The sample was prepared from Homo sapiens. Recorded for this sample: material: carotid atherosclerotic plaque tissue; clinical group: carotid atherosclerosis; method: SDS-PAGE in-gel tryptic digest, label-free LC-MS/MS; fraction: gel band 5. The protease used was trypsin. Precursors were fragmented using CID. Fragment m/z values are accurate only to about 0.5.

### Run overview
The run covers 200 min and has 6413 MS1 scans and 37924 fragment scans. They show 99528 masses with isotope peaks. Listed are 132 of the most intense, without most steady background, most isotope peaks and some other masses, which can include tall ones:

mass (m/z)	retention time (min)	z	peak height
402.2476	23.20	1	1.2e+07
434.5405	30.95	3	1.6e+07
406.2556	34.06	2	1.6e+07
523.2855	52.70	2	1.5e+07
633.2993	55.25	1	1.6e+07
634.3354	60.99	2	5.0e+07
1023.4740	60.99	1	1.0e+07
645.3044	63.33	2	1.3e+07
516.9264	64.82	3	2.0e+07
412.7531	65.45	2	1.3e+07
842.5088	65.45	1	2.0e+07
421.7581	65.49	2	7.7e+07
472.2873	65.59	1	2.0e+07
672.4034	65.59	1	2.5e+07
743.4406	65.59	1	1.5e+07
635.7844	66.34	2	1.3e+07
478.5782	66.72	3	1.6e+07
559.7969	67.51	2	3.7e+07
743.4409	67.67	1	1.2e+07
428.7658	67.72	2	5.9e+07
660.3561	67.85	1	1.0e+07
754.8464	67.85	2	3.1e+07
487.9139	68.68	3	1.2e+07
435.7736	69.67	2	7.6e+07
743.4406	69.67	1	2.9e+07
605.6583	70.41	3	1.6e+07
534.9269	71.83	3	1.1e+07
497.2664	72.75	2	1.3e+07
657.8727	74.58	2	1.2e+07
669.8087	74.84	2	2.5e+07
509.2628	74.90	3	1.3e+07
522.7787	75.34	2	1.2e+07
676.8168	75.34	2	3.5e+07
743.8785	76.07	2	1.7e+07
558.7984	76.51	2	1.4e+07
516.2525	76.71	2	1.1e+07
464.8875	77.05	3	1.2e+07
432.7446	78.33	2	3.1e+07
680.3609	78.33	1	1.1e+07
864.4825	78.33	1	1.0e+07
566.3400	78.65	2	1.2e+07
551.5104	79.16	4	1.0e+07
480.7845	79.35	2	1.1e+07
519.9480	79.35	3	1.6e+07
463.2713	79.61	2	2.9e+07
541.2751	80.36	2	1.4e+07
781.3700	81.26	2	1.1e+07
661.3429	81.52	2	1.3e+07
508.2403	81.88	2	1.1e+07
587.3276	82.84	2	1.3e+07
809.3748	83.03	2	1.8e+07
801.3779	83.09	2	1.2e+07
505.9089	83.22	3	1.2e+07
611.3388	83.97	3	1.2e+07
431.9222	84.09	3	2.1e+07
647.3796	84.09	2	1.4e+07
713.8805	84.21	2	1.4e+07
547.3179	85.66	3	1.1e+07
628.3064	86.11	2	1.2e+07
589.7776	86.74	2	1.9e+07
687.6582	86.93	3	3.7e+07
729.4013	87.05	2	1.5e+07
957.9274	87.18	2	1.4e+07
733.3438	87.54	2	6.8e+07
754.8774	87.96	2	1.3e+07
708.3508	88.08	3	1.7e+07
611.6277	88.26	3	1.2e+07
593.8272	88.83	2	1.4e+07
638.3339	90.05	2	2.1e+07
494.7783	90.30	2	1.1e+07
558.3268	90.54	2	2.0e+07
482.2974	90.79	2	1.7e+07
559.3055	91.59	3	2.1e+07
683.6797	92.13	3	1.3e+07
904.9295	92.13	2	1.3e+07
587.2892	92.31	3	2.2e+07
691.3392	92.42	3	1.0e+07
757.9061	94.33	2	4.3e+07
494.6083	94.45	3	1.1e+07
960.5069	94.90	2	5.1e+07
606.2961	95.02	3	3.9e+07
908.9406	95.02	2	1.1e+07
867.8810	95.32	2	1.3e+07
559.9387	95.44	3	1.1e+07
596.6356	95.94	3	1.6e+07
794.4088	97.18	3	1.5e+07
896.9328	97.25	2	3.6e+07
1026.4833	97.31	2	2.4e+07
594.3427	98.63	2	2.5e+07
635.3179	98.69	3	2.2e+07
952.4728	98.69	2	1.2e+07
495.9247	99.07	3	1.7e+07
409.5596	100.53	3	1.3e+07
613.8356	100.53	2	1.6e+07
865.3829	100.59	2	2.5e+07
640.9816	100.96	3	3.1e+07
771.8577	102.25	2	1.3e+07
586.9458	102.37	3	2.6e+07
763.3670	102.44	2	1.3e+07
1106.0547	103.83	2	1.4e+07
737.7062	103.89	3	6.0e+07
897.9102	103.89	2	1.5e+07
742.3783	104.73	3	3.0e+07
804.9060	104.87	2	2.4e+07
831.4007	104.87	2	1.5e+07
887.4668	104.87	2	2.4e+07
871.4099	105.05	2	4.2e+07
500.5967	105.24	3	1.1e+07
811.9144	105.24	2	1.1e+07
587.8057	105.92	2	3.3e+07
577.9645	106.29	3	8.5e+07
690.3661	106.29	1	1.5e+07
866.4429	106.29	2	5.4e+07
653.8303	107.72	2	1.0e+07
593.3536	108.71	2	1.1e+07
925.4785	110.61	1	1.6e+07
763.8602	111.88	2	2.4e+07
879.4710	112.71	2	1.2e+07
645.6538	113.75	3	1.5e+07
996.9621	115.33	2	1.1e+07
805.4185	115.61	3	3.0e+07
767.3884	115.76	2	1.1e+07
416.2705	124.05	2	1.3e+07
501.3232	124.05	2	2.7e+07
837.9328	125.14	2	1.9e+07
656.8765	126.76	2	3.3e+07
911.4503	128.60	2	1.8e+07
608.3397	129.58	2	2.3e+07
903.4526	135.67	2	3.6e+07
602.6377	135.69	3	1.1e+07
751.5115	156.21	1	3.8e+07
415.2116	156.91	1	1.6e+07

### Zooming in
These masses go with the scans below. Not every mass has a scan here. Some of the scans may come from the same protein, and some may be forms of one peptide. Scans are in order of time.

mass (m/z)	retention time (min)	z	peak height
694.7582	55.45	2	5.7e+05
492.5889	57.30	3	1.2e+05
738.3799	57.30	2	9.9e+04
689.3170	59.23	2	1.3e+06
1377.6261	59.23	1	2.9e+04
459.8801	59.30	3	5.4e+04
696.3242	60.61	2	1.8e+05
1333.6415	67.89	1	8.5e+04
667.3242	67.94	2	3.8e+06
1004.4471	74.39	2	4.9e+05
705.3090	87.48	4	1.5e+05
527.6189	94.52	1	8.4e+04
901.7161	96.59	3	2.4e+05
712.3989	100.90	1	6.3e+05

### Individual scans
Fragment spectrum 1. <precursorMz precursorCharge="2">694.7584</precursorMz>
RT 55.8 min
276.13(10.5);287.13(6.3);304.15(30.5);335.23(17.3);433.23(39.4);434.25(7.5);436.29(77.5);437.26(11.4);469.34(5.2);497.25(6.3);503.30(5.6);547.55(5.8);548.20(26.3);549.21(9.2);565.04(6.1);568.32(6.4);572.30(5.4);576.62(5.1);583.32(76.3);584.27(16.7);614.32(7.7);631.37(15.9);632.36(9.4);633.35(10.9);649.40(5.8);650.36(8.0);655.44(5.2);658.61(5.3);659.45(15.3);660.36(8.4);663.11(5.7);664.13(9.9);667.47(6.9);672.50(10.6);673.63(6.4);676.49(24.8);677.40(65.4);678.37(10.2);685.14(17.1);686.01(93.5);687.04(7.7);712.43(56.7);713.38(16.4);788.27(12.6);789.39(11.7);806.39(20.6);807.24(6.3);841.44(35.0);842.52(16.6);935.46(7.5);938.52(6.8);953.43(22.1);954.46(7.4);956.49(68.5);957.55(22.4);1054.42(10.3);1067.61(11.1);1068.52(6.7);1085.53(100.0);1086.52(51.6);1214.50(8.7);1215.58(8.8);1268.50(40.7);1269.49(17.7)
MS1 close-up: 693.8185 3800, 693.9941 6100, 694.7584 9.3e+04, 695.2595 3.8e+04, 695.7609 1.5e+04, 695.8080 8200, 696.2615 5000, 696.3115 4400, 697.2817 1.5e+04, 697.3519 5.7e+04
Ions assigned: a2 at 276.13 | b2-NH3 at 287.13 | b2 at 304.15 | y2 at 335.23 | b3 at 433.23 | b3 isotope at 434.25 | y3 at 436.29 | y3 isotope at 437.26 | b4 at 548.20 | b4 isotope at 549.21 | y4 at 583.32 | y4 isotope at 584.27 | a5 at 649.40 | b5 at 677.40 | b5 isotope at 678.37 | p-H2O++ at 686.01 | y5 at 712.43 | y5 isotope at 713.38 | b6-H2O at 788.27 | b6 at 806.39 | b6 isotope at 807.24 | y6 at 841.44 | y6 isotope at 842.52 | b7-H2O at 935.46 | y7-H2O at 938.52 | b7 at 953.43 | b7 isotope at 954.46 | y7 at 956.49 | y7 isotope at 957.55 | b8 at 1054.42 | y8 at 1085.53 | y8 isotope at 1086.52 | y9 or b9 at 1214.50
Best match: C(pam)EEDEEFTC(cam)R
Confidence in the match: fair, 75%
Close rivals: none

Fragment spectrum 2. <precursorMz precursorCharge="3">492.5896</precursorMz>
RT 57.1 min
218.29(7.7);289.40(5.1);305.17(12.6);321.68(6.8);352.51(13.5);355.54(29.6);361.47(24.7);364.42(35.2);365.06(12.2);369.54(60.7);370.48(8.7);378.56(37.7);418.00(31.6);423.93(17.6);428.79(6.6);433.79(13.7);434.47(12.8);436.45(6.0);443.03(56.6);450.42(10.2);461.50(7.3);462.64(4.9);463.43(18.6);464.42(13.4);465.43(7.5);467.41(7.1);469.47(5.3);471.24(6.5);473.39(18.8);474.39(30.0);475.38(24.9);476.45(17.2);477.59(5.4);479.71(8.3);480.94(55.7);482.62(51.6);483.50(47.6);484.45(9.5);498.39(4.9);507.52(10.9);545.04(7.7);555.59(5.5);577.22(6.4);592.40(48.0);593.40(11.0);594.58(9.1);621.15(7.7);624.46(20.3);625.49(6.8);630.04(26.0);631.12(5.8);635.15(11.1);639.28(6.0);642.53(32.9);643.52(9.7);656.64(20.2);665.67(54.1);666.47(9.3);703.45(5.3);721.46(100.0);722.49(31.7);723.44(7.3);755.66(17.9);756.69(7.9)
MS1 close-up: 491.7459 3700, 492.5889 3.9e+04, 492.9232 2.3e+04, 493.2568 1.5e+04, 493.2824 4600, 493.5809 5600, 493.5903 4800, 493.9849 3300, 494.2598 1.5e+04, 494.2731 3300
Ions assigned: y2 at 218.29 | y3 at 289.40 | y6++ at 361.47 | b8-H2O++ at 369.54 | b8++ at 378.56 | y7++ at 418.00 | b9++ at 443.03 | y8++ at 461.50 | y4 at 463.43 | b10++ at 507.52 | b6 at 555.59 | y5 at 592.40 | y5 isotope at 593.40 | b7-H2O at 624.46 | b12++ at 630.04 | b7 at 642.53 | b7 isotope at 643.52 | b13-H2O++ at 656.64 | b13++ at 665.67 | y6-H2O at 703.45 | y6 at 721.46 | y6 isotope at 722.49 | b8 at 755.66 | b8 isotope at 756.69
Best match: KQLGAGSIEEC(pam)AAK
Confidence in the match: fair, 75%
Close rivals: none

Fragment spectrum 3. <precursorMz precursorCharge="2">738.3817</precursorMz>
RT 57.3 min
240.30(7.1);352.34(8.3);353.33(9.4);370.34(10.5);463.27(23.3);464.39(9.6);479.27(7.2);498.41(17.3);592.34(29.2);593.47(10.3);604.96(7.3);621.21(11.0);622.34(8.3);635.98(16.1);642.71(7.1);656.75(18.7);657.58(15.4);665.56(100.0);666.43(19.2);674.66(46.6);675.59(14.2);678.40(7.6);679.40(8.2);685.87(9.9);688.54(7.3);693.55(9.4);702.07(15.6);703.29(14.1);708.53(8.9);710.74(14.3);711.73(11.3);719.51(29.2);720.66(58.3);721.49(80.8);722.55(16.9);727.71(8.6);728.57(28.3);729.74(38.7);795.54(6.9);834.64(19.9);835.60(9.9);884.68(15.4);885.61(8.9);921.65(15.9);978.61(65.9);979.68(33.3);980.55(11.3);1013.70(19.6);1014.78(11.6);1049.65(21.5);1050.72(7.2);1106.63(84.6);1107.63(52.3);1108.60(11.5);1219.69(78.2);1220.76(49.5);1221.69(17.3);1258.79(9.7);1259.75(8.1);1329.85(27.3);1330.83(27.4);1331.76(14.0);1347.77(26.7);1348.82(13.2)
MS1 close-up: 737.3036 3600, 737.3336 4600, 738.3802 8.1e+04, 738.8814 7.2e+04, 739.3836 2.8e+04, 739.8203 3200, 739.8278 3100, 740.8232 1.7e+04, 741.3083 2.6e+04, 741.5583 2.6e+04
Ions assigned: b2-NH3 at 240.30 | b3-H2O at 352.34 | b3-NH3 at 353.33 | b3 at 370.34 | y4 at 463.27 | y4 isotope at 464.39 | b5 at 498.41 | y5 at 592.34 | y5 isotope at 593.47 | b13++ or y13-H2O++ at 665.56 | y13++ at 674.66 | y6 at 721.49 | y6 isotope at 722.55 | p-H2O++ at 729.74 | y7 at 834.64 | y7 isotope at 835.60 | b9 at 884.68 | b9 isotope at 885.61 | y8 at 921.65 | y9 at 978.61 | y9 isotope at 979.68 | b10 at 1013.70 | b10 isotope at 1014.78 | y10 at 1049.65 | y10 isotope at 1050.72 | y11 at 1106.63 | y11 isotope at 1107.63 | y12 at 1219.69 | y12 isotope at 1220.76 | b12 at 1258.79 | b12 isotope at 1259.75 | b13 at 1329.85 | y13 at 1347.77 | y13 isotope at 1348.82
Best match: KQLGAGSIEEC(pam)AAK
Confidence in the match: fair, 75%
Close rivals: none

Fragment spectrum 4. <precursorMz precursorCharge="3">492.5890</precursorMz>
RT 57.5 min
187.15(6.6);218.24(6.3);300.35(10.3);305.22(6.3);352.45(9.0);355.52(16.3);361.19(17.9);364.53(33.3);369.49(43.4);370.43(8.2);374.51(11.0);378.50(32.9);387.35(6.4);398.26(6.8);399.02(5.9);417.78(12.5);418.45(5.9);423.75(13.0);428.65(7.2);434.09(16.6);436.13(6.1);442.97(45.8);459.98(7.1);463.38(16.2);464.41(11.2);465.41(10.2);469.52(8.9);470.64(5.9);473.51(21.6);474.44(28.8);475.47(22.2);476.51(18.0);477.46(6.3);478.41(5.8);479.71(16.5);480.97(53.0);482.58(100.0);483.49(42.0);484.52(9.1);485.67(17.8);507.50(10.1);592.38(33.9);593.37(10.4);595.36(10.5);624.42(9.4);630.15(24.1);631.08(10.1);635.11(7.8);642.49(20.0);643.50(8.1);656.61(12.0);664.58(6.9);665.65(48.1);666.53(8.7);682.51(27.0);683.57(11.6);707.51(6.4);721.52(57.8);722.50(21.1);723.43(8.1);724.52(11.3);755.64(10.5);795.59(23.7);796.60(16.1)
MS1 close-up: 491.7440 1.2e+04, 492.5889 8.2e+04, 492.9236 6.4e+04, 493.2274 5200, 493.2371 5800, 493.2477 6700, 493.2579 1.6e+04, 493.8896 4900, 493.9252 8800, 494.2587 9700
Ions assigned: y2 at 218.24 | b8-H2O++ at 369.49 | b8++ at 378.50 | y7++ at 417.78 | b9++ at 442.97 | y4 at 463.38 | b10++ at 507.50 | y5 at 592.38 | y5 isotope at 593.37 | b12++ at 630.15 | b7 at 642.49 | b7 isotope at 643.50 | b13-H2O++ at 656.61 | b13++ at 665.65 | y6 at 721.52 | y6 isotope at 722.50 | b8 at 755.64
Best match: KQLGAGSIEEC(pam)AAK
Confidence in the match: tentative, 60%
Close rivals: none

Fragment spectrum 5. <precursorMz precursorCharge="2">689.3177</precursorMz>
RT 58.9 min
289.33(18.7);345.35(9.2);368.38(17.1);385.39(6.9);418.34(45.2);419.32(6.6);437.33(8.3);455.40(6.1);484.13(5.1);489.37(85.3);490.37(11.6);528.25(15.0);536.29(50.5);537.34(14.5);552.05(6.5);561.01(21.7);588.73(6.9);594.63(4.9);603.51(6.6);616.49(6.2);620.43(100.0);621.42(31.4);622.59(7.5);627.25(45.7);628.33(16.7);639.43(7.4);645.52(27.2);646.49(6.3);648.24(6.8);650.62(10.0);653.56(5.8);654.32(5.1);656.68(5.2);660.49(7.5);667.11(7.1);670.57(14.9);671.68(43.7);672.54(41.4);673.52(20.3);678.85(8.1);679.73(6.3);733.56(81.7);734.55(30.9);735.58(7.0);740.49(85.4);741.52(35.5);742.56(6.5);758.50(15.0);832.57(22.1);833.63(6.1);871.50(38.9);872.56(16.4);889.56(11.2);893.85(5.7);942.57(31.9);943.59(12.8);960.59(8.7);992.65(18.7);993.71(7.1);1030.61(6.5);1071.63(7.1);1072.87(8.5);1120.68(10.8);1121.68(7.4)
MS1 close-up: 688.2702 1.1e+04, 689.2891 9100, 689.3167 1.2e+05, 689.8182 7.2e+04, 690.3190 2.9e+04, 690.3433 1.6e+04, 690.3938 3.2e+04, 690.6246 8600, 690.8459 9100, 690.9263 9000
Ions assigned: y2 at 289.33 | b3-H2O at 368.38 | y3 at 418.34 | y3 isotope at 419.32 | y4 at 489.37 | y4 isotope at 490.37 | b4-H2O at 528.25 | y9++ at 561.01 | y5 at 620.43 | y5 isotope at 621.42 | b5 at 645.52 | b5 isotope at 646.49 | y6 at 733.56 | y6 isotope at 734.55 | b6-H2O at 740.49 | b6-H2O isotope at 741.52 | b6 at 758.50 | y7 at 832.57 | y7 isotope at 833.63 | b7-H2O at 871.50 | b7-H2O isotope at 872.56 | b7 at 889.56 | b8-H2O at 942.57 | b8 at 960.59 | y8 at 992.65 | y8 isotope at 993.71 | b9-H2O at 1071.63 | y9 at 1120.68 | y9 isotope at 1121.68
Best match: EQQC(cam)VIMAENR
Confidence in the match: firm, 99%
Close rivals: none

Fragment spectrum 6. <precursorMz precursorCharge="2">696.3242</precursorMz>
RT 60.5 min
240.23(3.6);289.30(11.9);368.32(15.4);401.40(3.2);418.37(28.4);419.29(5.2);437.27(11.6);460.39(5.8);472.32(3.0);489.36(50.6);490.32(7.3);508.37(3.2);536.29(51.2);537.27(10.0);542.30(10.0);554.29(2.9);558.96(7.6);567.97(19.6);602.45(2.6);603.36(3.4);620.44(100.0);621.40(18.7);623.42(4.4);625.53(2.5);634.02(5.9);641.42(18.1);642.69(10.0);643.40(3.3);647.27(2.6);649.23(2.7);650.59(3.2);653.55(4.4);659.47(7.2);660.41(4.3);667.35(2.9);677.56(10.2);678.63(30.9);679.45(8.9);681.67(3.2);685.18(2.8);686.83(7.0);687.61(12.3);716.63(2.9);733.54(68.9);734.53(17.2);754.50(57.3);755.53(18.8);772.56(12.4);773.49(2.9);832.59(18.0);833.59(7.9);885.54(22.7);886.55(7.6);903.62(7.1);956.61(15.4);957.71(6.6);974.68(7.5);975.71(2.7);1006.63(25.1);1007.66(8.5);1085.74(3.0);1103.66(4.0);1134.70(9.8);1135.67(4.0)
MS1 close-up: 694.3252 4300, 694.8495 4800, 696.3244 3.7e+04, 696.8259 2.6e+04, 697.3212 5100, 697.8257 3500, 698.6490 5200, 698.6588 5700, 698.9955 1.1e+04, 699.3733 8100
Compared with scan 5, this peptide measures about 14.01 Da heavier. The peaks in common include scan 5's y2, y3, y4, y5, y6 and y7. Moved by the same mass: that scan's b5 to 659.47, b6 to 772.56, b7 to 903.62, b8 to 974.68, y8 to 1006.63.
Ions assigned: b2-H2O at 240.23 | y2 at 289.30 | b3-H2O at 368.32 | y3-NH3 at 401.40 | y3 at 418.37 | y3 isotope at 419.29 | y4-NH3 at 472.32 | y4 at 489.36 | y4 isotope at 490.32 | b4-H2O at 542.30 | y9++ at 567.97 | y5-H2O at 602.45 | y5-NH3 at 603.36 | y5 at 620.44 | y5 isotope at 621.40 | b5-H2O at 641.42 | b5 at 659.47 | p-H2O++ at 687.61 | y6 at 733.54 | y6 isotope at 734.53 | b6-H2O at 754.50 | b6-H2O isotope at 755.53 | b6 at 772.56 | b6 isotope at 773.49 | y7 at 832.59 | y7 isotope at 833.59 | b7-H2O at 885.54 | b7 at 903.62 | b8-H2O at 956.61 | b8-H2O isotope at 957.71 | b8 at 974.68 | b8 isotope at 975.71 | y8 at 1006.63 | y8 isotope at 1007.66 | b9-H2O at 1085.74 | b9 at 1103.66 | y9 at 1134.70 | y9 isotope at 1135.67
Best match: EQQC(pam)VIMAENR
Confidence in the match: good, 90%
Close rivals: none

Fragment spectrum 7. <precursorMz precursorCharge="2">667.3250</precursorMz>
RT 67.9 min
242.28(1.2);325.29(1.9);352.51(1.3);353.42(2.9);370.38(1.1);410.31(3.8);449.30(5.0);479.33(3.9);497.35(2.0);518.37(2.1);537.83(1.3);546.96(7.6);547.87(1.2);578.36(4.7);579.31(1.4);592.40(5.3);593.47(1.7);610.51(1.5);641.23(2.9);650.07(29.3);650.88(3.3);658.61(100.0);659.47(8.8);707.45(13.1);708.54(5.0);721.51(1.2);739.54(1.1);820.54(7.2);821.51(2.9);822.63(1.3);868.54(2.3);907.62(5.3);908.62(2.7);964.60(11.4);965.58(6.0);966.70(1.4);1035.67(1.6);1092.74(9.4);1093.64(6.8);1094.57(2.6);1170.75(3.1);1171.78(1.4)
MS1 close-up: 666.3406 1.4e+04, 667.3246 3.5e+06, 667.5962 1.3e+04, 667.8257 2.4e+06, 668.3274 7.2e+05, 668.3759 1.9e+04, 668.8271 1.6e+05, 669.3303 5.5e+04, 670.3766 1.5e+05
Ions assigned: b2 at 242.28 | b4-NH3 at 353.42 | b4 at 370.38 | b5-NH3 at 410.31 | y4 at 449.30 | b6-NH3 at 497.35 | y10++ at 518.37 | y11++ at 546.96 | y5 at 578.36 | y5 isotope at 579.31 | p-H2O++ at 658.61 | y6 at 707.45 | y6 isotope at 708.54 | b8-NH3 at 739.54 | y7 at 820.54 | y7 isotope at 821.51 | b9-NH3 at 868.54 | y8 at 907.62 | y8 isotope at 908.62 | y9 at 964.60 | y9 isotope at 965.58 | y11 at 1092.74 | y11 isotope at 1093.64 | b12-NH3 at 1170.75 | b12-NH3 isotope at 1171.78
Best match: QLGAGSIEEC(cam)AAK
Confidence in the match: firm, 99%
Close rivals: none

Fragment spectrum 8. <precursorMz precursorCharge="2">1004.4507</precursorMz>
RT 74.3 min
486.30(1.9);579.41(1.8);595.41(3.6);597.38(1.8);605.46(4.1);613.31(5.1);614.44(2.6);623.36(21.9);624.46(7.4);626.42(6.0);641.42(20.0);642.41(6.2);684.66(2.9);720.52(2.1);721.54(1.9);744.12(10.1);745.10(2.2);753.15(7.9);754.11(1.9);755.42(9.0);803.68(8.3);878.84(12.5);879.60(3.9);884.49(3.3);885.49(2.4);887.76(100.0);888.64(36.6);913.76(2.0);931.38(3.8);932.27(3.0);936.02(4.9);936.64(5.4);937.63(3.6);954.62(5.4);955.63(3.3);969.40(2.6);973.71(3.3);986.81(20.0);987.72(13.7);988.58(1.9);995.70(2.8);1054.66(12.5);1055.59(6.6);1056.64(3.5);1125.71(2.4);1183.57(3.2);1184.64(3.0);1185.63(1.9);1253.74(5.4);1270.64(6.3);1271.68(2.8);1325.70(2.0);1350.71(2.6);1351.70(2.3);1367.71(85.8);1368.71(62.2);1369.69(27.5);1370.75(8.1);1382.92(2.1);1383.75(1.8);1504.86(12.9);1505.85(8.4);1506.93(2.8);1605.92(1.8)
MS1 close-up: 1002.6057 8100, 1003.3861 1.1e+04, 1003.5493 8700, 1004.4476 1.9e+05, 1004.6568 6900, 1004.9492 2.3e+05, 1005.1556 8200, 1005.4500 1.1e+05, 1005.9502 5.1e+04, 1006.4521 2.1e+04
Ions assigned: b6-H2O at 623.36 | b6-H2O isotope at 624.46 | y4 at 626.42 | b6 at 641.42 | b6 isotope at 642.41 | y11++ at 684.66 | b7-H2O at 720.52 | y12-H2O++ at 744.12 | y12++ at 753.15 | y5 at 755.42 | y13++ at 803.68 | y6 at 884.49 | y6 isotope at 885.49 | y15++ at 887.76 | b9-H2O at 936.64 | b9-H2O isotope at 937.63 | b9 at 954.62 | b9 isotope at 955.63 | p-H2O++ at 995.70 | y8 at 1054.66 | y8 isotope at 1055.59 | y9 at 1183.57 | y9 isotope at 1184.64 | b12 at 1253.74 | y10 at 1270.64 | y10 isotope at 1271.68 | y11-NH3 at 1350.71 | y11-NH3 isotope at 1351.70 | y11 at 1367.71 | y11 isotope at 1368.71 | y12 at 1504.86 | y12 isotope at 1505.85
Best match: FSPATHPSEGLEENYC(pam)R
Confidence in the match: fair, 70%
Close rivals: none

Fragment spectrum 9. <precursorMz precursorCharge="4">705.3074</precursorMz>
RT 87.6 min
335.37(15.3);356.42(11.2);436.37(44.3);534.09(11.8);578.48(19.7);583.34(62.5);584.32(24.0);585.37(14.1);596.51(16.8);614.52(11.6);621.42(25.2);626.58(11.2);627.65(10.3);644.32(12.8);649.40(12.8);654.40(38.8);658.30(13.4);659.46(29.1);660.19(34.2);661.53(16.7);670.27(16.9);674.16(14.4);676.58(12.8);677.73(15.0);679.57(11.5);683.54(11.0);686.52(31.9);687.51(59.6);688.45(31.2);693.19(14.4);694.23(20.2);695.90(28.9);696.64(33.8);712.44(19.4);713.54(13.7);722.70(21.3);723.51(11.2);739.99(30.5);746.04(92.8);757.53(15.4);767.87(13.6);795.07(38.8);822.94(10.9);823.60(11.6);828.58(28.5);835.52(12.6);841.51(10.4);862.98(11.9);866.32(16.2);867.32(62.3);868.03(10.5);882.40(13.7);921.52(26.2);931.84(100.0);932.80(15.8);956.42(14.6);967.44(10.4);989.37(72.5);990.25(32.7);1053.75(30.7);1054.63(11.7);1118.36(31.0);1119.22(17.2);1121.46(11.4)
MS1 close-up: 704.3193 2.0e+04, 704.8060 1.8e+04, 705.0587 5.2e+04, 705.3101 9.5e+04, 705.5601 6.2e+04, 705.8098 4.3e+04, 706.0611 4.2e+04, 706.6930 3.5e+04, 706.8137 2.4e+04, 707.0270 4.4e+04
Ions assigned: y3 at 436.37 | y4 at 583.34 | y4 isotope at 584.32 | b18+++ at 660.19 | y5 at 712.44 | b20+++ at 746.04 | b21+++ at 795.07 | y13++ at 822.94 | y6 at 841.51 | b16++ at 867.32 | b17++ at 931.84 | y7 at 956.42 | y15++ at 967.44 | b18++ at 989.37 | b19++ at 1053.75 | b20++ at 1118.36
Best match: KQ(deam)LGAGSIEEC(cam)AAKC(cam)EEDEEFTC(cam)R
Confidence in the match: fair, 70%
Close rivals: KQLGAGSIEEC(cam)AAKC(cam)EEDEEFTC(cam)R picked at isotope +1 (speculative, 15%)
Deamidation and a 13C precursor both add about 1 Da.

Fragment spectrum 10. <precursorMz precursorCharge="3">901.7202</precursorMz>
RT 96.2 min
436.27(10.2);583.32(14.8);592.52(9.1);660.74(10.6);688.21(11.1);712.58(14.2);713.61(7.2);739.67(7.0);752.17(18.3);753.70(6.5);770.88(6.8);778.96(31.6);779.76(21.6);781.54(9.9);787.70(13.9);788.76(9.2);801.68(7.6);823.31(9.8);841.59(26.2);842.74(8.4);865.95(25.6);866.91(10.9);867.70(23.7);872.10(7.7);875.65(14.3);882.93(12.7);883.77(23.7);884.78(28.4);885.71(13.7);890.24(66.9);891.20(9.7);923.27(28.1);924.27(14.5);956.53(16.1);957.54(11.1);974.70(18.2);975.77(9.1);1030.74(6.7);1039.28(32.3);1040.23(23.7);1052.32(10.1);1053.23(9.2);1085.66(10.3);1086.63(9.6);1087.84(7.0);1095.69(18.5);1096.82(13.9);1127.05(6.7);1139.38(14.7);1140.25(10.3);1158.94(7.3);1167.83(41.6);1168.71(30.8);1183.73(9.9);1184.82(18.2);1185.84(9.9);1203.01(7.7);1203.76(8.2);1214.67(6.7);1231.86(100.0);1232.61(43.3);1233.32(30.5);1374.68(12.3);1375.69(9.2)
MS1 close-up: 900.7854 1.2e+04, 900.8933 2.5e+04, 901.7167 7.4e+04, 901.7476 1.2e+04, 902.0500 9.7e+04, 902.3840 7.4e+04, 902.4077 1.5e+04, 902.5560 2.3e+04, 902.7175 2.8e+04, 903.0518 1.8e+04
Ions assigned: y3 at 436.27 | y4 at 583.32 | b12-H2O++ at 592.52 | y5 at 712.58 | y5 isotope at 713.61 | b8-NH3 at 739.67 | y11++ at 752.17 | y19+++ at 778.96 | y12++ at 787.70 | y13++ or y6-H2O at 823.31 | y6 at 841.59 | y6 isotope at 842.74 | y7 at 956.53 | y7 isotope at 957.54 | y15++ at 974.70 | y16++ at 1039.28 | y8 at 1085.66 | y17++ at 1095.69 | y18++ at 1139.38 | y19++ at 1167.83 | y20++ at 1203.01 | y9 at 1214.67 | y21++ at 1231.86 | y10 at 1374.68 | y10 isotope at 1375.69
Best match: QLGAGSIEEC(pam)AAKC(cam)EEDEEFTC(cam)R
Confidence in the match: fair, 70%
Close rivals: none

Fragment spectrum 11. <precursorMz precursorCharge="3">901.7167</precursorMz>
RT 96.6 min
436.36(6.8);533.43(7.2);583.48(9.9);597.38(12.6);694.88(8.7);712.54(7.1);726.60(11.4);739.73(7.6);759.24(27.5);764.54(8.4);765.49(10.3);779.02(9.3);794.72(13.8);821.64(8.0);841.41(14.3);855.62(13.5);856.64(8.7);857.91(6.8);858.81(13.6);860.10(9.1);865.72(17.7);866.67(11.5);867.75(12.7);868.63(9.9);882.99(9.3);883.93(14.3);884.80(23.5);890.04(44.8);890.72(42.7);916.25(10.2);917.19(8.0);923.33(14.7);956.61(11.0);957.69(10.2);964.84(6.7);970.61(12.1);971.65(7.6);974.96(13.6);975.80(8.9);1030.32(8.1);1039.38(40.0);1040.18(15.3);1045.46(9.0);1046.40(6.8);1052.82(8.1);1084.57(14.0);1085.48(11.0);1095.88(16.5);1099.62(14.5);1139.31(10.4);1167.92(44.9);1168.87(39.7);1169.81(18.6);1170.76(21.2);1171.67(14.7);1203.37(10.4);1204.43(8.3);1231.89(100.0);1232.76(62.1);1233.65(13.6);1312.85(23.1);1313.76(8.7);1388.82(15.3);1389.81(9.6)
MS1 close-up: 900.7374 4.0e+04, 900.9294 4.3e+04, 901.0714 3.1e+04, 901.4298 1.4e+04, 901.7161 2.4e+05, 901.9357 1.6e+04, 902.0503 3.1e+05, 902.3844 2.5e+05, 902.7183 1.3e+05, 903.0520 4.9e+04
Ions assigned: no assignments
Best match: no confident match

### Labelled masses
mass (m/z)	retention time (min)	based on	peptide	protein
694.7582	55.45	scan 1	C(pam)EEDEEFTC(cam)R (uncertain)	PLG, if the peptide is right
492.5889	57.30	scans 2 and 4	KQLGAGSIEEC(pam)AAK (uncertain)	PLG, if the peptide is right
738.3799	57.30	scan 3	KQLGAGSIEEC(pam)AAK (uncertain)	PLG, if the peptide is right
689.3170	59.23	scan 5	EQQC(cam)VIMAENR	PLG (or a close relative)
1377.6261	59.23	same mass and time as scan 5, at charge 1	EQQC(cam)VIMAENR	PLG (or a close relative)
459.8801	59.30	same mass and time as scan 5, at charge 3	EQQC(cam)VIMAENR	PLG (or a close relative)
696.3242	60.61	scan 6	EQQC(pam)VIMAENR	PLG (or a close relative)
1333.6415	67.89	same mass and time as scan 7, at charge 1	QLGAGSIEEC(cam)AAK	PLG
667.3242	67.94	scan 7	QLGAGSIEEC(cam)AAK	PLG
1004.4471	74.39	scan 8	FSPATHPSEGLEENYC(pam)R (uncertain)	PLG, if the peptide is right
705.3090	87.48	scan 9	KQ(deam)LGAGSIEEC(cam)AAKC(cam)EEDEEFTC(cam)R (uncertain)	PLG
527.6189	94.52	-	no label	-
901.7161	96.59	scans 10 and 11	QLGAGSIEEC(pam)AAKC(cam)EEDEEFTC(cam)R (uncertain)	PLG, if the peptide is right
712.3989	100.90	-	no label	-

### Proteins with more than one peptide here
- Scans 5, 6, 7 and 9: 3 peptides of Plasminogen (PLG, P00747). These scans cover residues 39-62 and 70-80 of its 810 residues. 1 of the peptides could also come from a close relative. Scans 1, 2, 3, 4, 8 and 10 may belong here too.